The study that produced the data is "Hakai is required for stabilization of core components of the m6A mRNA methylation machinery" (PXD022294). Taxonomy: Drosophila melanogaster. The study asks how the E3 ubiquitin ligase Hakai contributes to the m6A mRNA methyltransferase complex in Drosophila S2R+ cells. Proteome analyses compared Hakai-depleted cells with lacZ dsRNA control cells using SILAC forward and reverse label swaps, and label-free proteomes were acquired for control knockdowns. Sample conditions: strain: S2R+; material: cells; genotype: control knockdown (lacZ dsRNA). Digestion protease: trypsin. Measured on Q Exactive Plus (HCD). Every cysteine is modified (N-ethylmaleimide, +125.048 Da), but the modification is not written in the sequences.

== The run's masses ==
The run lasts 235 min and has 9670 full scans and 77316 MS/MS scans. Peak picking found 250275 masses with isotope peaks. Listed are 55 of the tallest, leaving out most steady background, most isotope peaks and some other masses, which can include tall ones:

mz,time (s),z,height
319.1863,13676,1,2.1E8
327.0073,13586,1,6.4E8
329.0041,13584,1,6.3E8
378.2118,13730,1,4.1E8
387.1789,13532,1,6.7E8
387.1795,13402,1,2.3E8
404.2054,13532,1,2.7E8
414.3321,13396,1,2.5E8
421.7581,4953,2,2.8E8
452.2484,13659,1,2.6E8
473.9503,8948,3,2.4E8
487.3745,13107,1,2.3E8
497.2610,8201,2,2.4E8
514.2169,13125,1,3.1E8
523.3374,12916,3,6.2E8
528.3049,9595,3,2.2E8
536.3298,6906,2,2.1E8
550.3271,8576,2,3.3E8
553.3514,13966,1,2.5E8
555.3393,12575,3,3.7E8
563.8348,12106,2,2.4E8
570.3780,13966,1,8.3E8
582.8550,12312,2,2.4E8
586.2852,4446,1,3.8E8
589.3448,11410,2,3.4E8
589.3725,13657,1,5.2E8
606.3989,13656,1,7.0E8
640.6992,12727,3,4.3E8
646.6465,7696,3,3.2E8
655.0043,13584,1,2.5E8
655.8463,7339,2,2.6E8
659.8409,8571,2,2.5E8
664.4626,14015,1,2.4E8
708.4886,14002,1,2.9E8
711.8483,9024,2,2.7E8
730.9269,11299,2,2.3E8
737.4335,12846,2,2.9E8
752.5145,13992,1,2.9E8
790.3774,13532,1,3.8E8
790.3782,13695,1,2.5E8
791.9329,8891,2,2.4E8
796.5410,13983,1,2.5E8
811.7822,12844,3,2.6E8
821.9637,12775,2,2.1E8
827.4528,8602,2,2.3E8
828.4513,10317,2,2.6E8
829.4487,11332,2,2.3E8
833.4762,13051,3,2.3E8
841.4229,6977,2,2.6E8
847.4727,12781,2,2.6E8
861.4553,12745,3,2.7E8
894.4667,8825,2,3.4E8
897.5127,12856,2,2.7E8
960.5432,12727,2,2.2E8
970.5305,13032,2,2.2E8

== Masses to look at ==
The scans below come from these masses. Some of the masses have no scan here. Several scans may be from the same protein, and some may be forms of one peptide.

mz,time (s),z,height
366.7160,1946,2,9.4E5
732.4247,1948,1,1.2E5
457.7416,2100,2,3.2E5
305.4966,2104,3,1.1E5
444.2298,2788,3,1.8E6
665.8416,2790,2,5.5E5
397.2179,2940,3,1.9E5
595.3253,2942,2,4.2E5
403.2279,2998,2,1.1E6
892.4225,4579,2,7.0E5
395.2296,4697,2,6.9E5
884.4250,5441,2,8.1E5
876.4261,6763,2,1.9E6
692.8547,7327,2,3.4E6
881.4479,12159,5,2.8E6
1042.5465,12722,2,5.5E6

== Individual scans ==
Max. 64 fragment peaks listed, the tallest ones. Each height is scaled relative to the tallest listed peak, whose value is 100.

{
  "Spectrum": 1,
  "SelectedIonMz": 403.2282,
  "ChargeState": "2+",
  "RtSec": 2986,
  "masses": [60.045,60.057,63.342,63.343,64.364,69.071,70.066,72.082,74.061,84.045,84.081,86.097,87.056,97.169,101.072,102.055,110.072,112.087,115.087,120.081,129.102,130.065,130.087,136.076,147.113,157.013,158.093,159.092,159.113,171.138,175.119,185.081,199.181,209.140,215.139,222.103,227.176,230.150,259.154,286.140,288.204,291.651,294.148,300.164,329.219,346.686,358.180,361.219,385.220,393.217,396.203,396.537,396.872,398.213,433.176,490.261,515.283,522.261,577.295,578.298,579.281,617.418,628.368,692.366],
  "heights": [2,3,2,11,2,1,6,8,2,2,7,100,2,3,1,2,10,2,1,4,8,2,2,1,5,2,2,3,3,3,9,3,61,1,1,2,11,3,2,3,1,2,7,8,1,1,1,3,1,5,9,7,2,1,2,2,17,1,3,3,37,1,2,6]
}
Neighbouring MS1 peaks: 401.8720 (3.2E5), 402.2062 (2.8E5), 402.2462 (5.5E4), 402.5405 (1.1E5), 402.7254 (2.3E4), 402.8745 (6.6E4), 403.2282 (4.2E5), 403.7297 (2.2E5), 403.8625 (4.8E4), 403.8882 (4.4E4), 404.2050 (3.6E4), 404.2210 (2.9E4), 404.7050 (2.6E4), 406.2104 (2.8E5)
Candidates, best first:
1) LIGEVM[+15.9949]K	99%
Matched peaks:
72.082	immonium V
84.045	immonium E-H2O
84.081	immonium K-NH3
86.097	immonium L/I
102.055	immonium E
129.102	y1-H2O
130.087	y1-NH3
147.113	y1
199.181	a2
227.176	b2
230.150	y2-CH4SO
286.140	internal GEV
294.148	y2
329.219	y3-CH4SO
346.686	y6++
393.217	y3
433.176	internal GEVM[+15.9949]
515.283	y5-CH4SO
522.261	y4
579.281	y5
628.368	y6-CH4SO
692.366	y6

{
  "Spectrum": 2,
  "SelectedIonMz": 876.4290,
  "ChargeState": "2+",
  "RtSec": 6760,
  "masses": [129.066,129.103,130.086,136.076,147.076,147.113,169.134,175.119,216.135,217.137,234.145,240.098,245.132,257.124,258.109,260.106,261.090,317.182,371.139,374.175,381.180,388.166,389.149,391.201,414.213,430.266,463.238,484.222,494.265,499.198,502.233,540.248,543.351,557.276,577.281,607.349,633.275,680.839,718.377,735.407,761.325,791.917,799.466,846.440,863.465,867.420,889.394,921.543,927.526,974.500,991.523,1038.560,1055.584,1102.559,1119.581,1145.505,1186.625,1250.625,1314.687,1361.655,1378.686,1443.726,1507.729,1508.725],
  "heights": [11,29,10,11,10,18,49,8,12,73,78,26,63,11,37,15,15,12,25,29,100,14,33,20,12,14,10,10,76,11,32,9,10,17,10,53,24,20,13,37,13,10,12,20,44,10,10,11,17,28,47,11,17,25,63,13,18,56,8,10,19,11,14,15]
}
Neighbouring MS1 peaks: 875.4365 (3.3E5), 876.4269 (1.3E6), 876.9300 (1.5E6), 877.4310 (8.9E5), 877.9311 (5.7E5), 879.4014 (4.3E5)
Candidates, best first:
1) LMEQMQQQQLLM[+15.9949]SK	99%
Matched peaks:
129.103	y1-H2O
130.086	y1-NH3
147.113	y1
216.135	y2-H2O
217.137	a2
234.145	y2
240.098	internal EQ-H2O
245.132	b2
257.124	internal QQ
258.109	internal EQ
260.106	internal QM
261.090	internal ME
317.182	y3-CH4SO
371.139	internal MEQ-H2O
374.175	b3
381.180	y3
388.166	internal QMQ
389.149	internal MEQ
430.266	y4-CH4SO
484.222	b4-H2O
494.265	y4
502.233	b4
543.351	y5-CH4SO
607.349	y5
633.275	b5
680.839	y11-H2O++
718.377	y6-NH3
735.407	y6
761.325	b6
799.466	y7-CH4SO
846.440	y7-NH3
863.465	y7
867.420	precursor-H2O++
889.394	b7
927.526	y8-CH4SO
974.500	y8-NH3
991.523	y8
1055.584	y9-CH4SO
1102.559	y9-NH3
1119.581	y9
1145.505	b9
1186.625	y10-CH4SO
1250.625	y10
1314.687	y11-CH4SO
1361.655	y11-NH3
1378.686	y11
1443.726	y12-CH4SO
1507.729	y12
1508.725	y12 isotope

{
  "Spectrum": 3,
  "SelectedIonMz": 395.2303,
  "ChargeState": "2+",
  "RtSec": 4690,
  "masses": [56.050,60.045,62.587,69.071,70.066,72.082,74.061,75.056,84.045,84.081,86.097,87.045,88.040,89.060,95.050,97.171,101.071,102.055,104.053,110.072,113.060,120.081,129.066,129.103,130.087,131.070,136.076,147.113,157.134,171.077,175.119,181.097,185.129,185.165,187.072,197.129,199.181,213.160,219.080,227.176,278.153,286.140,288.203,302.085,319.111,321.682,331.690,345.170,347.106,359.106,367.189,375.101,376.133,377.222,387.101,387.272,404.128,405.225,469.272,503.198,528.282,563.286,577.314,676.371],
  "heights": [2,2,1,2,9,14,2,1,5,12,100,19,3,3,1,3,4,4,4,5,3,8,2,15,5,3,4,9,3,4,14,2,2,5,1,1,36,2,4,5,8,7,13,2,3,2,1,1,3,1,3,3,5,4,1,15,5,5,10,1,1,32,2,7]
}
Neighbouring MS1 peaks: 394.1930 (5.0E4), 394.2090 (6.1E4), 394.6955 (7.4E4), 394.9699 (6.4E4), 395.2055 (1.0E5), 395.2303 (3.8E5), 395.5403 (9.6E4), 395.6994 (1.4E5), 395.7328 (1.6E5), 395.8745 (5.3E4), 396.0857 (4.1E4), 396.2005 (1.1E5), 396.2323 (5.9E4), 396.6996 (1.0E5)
Against scan 1, this peptide measures about 16.00 Da lighter. Shared peaks include that scan's b2 and y1. Moved by the same mass: that scan's y2 to 278.153, y3 to 377.222, y5 to 563.286, y6 to 676.371.
Candidates, best first:
1) LIGEVMK	90%
Matched peaks:
72.082	immonium V
84.045	immonium E-H2O
84.081	immonium K-NH3
86.097	immonium L/I
102.055	immonium E
104.053	immonium M
129.103	y1-H2O
130.087	y1-NH3
147.113	y1
187.072	internal GE
199.181	a2
227.176	b2
278.153	y2
286.140	internal GEV
377.222	y3
563.286	y5
676.371	y6

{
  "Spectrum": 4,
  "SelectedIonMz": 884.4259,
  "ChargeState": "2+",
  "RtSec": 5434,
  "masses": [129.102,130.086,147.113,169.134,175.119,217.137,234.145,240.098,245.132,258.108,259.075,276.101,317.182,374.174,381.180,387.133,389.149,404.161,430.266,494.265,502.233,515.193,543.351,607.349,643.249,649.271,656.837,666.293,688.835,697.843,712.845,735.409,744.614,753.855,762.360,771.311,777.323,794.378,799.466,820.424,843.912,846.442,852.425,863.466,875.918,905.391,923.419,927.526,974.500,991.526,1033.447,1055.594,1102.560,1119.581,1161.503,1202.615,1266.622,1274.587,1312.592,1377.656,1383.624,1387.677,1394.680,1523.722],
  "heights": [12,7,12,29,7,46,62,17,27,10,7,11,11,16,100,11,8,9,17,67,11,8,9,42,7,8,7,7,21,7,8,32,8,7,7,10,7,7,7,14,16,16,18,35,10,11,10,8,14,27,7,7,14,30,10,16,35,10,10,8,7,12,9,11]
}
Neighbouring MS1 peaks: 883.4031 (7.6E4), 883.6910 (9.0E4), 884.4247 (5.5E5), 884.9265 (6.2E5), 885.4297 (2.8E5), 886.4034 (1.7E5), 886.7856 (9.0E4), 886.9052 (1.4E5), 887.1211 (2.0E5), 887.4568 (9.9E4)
Against scan 2, this peptide measures about 15.99 Da heavier. Shared peaks include that scan's y2, y3, y4, y5, y6, y7, y8 and y9. Moved by the same mass: scan 2's b5 to 649.271, b6 to 777.323, b7 to 905.391, b9 to 1161.503, y10 to 1266.622.
Candidates, best first:
1) LMEQM[+15.9949]QQQQLLM[+15.9949]SK	99%
Matched peaks:
129.102	y1-H2O
130.086	y1-NH3
147.113	y1
217.137	a2
234.145	y2
240.098	internal EQ-H2O
245.132	b2
258.108	internal EQ
276.101	internal QM[+15.9949]
317.182	y3-CH4SO
374.174	b3
381.180	y3
389.149	internal MEQ
404.161	internal QM[+15.9949]Q
430.266	y4-CH4SO
494.265	y4
502.233	b4
543.351	y5-CH4SO
607.349	y5
649.271	b5
688.835	y11-H2O++
697.843	y11++
735.409	y6
753.855	y12-NH3++
762.360	y12++
777.323	b6
799.466	y7-CH4SO
846.442	y7-NH3
852.425	precursor-CH4SO++
863.466	y7
875.918	precursor-NH3++
905.391	b7
927.526	y8-CH4SO
974.500	y8-NH3
991.526	y8
1033.447	b8
1102.560	y9-NH3
1119.581	y9
1161.503	b9
1202.615	y10-CH4SO
1266.622	y10
1274.587	b10
1377.656	y11-NH3
1387.677	b11
1394.680	y11
1523.722	y12

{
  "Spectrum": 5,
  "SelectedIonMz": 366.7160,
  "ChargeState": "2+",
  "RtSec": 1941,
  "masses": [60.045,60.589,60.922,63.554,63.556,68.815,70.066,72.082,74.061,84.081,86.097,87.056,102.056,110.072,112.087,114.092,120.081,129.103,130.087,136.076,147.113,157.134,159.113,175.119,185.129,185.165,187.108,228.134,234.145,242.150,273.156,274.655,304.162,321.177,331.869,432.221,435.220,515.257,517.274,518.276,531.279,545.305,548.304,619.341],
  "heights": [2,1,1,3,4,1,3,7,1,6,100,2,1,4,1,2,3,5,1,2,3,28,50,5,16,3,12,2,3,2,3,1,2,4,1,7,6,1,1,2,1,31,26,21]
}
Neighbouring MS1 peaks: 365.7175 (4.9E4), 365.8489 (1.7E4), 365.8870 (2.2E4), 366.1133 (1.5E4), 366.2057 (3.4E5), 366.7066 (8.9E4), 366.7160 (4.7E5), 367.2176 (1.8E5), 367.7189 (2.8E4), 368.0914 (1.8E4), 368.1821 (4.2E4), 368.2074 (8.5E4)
Candidates, best first:
1) LALNSSK	98%
Matched peaks:
60.045	immonium S
84.081	immonium K-NH3
86.097	immonium L/I
87.056	immonium N
129.103	y1-H2O
130.087	y1-NH3
147.113	y1
157.134	a2
185.129	b2
228.134	internal LN
234.145	y2
274.655	y5++
321.177	y3
435.220	y4
531.279	y5-NH3
548.304	y5
619.341	y6

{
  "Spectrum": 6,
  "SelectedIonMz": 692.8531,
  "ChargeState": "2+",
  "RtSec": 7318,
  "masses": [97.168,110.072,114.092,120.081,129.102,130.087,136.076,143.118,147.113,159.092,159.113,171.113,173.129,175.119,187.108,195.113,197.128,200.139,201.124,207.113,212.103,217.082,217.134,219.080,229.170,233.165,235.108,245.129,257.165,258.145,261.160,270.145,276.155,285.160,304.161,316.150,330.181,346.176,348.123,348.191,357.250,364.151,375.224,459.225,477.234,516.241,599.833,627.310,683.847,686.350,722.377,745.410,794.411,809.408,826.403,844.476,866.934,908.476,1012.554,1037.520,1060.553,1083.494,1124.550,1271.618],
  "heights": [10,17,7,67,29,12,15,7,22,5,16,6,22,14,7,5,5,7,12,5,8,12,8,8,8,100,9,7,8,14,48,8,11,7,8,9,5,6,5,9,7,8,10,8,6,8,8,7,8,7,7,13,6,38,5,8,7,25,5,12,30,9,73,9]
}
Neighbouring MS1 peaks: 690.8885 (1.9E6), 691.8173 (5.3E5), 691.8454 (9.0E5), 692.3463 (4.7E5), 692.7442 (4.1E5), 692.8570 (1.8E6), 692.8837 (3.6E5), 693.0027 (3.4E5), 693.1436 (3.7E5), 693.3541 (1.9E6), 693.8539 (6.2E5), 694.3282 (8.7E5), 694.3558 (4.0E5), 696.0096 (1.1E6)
Candidates, best first:
1) IFSEVSM[+15.9949]SLVEK	99%
Matched peaks:
120.081	immonium F
129.102	y1-H2O
130.087	y1-NH3
147.113	y1
159.113	internal VS-CO
173.129	internal SL-CO
187.108	internal VS
201.124	internal SL
207.113	internal FS-CO
217.082	internal SE
233.165	a2
235.108	internal FS
258.145	y2-H2O
261.160	b2
276.155	y2
316.150	internal SEV
330.181	b3-H2O
348.191	b3
364.151	internal FSE
375.224	y3
459.225	b4-H2O
477.234	b4
627.310	y11-H2O++
683.847	precursor-H2O++
722.377	y6
745.410	y7-CH4SO
809.408	y7
844.476	y8-CH4SO
908.476	y8
1037.520	y9
1060.553	y10-CH4SO
1124.550	y10
1271.618	y11

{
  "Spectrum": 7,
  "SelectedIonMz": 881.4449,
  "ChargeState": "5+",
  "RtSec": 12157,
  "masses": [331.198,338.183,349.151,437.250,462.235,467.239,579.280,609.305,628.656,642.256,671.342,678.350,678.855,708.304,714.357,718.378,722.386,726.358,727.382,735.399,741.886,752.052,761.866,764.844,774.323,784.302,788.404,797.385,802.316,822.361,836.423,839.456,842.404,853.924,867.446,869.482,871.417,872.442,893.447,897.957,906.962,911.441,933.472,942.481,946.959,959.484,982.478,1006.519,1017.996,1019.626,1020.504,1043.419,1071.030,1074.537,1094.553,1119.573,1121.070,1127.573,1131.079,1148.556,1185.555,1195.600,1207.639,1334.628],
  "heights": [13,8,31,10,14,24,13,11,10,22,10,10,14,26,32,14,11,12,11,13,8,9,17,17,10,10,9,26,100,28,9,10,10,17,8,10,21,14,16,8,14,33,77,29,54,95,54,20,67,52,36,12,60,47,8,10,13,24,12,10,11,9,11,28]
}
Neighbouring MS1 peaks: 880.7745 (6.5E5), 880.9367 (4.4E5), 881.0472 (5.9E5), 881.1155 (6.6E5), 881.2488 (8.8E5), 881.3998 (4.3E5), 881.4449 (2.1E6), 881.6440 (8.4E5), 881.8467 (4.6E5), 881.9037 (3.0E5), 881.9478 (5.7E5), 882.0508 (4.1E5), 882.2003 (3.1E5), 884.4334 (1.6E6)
Candidates, best first:
1) ELVASHM[+15.9949]KTEQVLTTQAQEILAAADLATDDTHQLHGTIER isolated at M+2	85%
2) something unlisted	15%
Matched peaks:
628.656	b17+++
671.342	b18+++
714.357	b19+++
741.886	b13++
752.052	b20+++
761.866	y13++
797.385	y14++
853.924	y15++
897.957	b16-H2O++
906.962	b16++
911.441	y16++
933.472	b17-H2O++
942.481	b17++
946.959	y17++
982.478	y18++
1006.519	b18++
1017.996	y19++
1071.030	b19++
1074.537	y20++
1127.573	b20++
1131.079	y21++
1195.600	y22++

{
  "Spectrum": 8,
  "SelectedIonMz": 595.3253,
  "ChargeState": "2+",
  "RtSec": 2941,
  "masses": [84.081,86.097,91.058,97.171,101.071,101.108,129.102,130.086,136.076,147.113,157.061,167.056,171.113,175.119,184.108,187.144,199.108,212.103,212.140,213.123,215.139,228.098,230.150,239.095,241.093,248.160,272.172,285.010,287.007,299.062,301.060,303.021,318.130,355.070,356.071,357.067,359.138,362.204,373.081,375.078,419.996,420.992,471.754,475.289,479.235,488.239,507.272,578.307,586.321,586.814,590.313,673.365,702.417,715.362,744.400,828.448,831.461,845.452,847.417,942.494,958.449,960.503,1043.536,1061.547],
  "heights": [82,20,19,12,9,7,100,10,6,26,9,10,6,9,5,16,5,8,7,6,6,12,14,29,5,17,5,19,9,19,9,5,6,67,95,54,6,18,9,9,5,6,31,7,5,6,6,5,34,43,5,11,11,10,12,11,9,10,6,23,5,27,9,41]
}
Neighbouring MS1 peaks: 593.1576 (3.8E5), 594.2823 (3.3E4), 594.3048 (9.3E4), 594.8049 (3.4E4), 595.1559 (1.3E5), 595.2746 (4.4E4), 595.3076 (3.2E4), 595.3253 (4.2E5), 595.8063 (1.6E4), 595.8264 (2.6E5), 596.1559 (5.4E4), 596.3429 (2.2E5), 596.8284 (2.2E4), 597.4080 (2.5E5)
Candidates, best first:
1) KTEENLLNTK	99%
Matched peaks:
84.081	immonium K-NH3
86.097	immonium L/I
101.108	a1
129.102	y1-H2O
130.086	y1-NH3
147.113	y1
212.140	b2-H2O
213.123	b2-NH3
230.150	b2
248.160	y2
362.204	y3
471.754	b8++
475.289	y4
488.239	b4
586.321	precursor-H2O++
586.814	precursor-NH3++
702.417	y6
715.362	b6
828.448	b7
831.461	y7
942.494	b8
960.503	y8
1043.536	b9
1061.547	y9

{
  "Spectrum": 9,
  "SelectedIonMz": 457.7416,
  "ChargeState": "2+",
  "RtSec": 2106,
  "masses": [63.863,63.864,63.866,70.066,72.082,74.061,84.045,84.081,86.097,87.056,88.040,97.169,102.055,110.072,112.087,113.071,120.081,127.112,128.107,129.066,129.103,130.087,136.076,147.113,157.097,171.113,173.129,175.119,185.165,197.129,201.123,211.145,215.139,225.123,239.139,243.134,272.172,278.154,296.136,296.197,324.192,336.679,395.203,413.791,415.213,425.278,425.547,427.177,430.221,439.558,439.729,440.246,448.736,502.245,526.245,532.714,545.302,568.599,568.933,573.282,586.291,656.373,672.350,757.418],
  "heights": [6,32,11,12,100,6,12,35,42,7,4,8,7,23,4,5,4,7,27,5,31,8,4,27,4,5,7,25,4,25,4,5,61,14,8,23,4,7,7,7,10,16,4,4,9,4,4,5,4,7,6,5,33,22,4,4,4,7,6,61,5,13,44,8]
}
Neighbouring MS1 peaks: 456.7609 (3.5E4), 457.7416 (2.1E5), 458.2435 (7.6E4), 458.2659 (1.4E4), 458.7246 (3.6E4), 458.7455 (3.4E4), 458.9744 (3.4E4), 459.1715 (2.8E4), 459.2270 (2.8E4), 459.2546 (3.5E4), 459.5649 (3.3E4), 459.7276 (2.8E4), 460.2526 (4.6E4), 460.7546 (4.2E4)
Candidates, best first:
1) ELVASHMK	99%
Matched peaks:
72.082	immonium V
84.045	immonium E-H2O
84.081	immonium K-NH3
86.097	immonium L/I
102.055	a1
110.072	immonium H
129.103	y1-H2O
130.087	y1-NH3
147.113	y1
171.113	internal VA
215.139	a2
225.123	b2-H2O
243.134	b2
278.154	y2
296.136	internal ASH
324.192	b3-H2O
336.679	y6++
395.203	internal VASH
415.213	y3
427.177	internal ASHM
448.736	precursor-H2O++
502.245	y4
573.282	y5
672.350	y6

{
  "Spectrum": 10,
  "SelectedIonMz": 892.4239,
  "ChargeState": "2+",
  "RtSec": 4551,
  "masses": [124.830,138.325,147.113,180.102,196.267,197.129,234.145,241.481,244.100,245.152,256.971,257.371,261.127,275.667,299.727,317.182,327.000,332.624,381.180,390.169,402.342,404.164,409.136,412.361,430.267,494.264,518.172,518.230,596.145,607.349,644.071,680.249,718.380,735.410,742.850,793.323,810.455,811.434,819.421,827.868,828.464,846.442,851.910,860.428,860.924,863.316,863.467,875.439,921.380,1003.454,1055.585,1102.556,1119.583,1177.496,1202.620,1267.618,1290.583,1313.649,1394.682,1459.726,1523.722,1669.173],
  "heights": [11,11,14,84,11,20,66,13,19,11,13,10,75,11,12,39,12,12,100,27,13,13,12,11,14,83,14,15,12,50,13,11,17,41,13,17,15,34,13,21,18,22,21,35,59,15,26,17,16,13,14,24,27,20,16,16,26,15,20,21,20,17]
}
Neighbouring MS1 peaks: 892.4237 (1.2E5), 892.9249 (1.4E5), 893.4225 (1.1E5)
Relative to scan 4, the neutral mass is about 16.00 Da heavier. Shared peaks include that scan's y1, y2, y3, y4, y5, y6, y7 and y9. Shifted by that mass: that scan's b6 to 793.323, b7 to 921.380, b9 to 1177.496, b10 to 1290.583.
Candidates, best first:
1) LMEQM[+31.9898]QQQQLLM[+15.9949]SK	85%
2) something unlisted	15%
Matched peaks:
147.113	y1
234.145	y2
317.182	y3-CH4SO
381.180	y3
430.267	y4-CH4SO
494.264	y4
607.349	y5
718.380	y6-NH3
735.410	y6
793.323	b6
846.442	y7-NH3
860.428	precursor-CH4SO++
860.924	precursor-CH4SO++ isotope
863.467	y7
921.380	b7
1055.585	y9-CH4SO
1102.556	y9-NH3
1119.583	y9
1177.496	b9
1290.583	b10

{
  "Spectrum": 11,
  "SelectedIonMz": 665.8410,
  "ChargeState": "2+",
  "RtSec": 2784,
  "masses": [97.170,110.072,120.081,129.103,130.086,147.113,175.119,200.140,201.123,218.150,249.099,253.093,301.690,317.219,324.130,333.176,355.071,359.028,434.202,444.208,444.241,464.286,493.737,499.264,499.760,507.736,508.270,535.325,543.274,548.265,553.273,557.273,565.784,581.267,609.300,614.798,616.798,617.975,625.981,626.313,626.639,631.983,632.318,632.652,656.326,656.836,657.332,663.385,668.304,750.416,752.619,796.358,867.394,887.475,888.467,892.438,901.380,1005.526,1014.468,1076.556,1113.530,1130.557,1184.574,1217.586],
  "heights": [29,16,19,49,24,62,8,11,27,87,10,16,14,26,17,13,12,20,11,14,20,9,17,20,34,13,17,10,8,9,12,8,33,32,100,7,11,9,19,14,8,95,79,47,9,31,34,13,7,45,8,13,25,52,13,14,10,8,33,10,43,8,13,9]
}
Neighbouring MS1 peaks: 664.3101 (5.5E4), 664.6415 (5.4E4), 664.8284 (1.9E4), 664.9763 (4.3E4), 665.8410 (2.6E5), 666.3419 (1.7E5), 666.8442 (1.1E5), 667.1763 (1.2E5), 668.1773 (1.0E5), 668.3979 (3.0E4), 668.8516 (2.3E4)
Candidates, best first:
1) ISDQHSQAFVAK	99%
Matched peaks:
110.072	immonium H
120.081	immonium F
129.103	y1-H2O
130.086	y1-NH3
147.113	y1
200.140	y2-H2O
201.123	b2
218.150	y2
317.219	y3
434.202	b8++
444.208	b4
444.241	y8++
464.286	y4
499.264	y9-H2O++
499.760	y9-NH3++
507.736	b9++
508.270	y9++
535.325	y5
548.265	b10-H2O++
553.273	a5
557.273	b10++
565.784	y10++
581.267	b5
609.300	y11++
656.836	precursor-H2O++
657.332	precursor-NH3++
663.385	y6
668.304	b6
750.416	y7
796.358	b7
867.394	b8
887.475	y8
1014.468	b9
1113.530	b10
1130.557	y10
1184.574	b11
1217.586	y11

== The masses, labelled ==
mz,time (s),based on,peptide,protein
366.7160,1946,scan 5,LALNSSK,Klp61F
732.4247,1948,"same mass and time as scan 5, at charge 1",LALNSSK,Klp61F
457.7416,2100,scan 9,ELVASHMK,Klp61F
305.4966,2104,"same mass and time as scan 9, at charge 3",ELVASHMK,Klp61F
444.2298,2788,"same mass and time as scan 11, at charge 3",ISDQHSQAFVAK,Klp61F
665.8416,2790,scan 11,ISDQHSQAFVAK,Klp61F
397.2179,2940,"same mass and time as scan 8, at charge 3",KTEENLLNTK,Klp61F
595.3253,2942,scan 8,KTEENLLNTK,Klp61F
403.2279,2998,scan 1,LIGEVM[+15.9949]K,Klp61F
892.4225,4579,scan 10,LMEQM[+31.9898]QQQQLLM[+15.9949]SK,Klp61F
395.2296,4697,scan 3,LIGEVMK,Klp61F
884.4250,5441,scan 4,LMEQM[+15.9949]QQQQLLM[+15.9949]SK,Klp61F
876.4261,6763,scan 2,LMEQMQQQQLLM[+15.9949]SK,Klp61F
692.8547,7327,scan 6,IFSEVSM[+15.9949]SLVEK,Klp61F
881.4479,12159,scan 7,ELVASHM[+15.9949]KTEQVLTTQAQEILAAADLATDDTHQLHGTIER isolated at M+2,Klp61F
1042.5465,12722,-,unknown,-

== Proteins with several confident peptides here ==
- Scans 1, 2, 3, 4, 5, 6, 7, 8, 9, 10 and 11: 8 peptides of Kinesin-like protein Klp61F (Klp61F, P46863). These scans cover residues 436-447, 453-462, 484-523, 581-587 and 610-642 of its 1066 residues.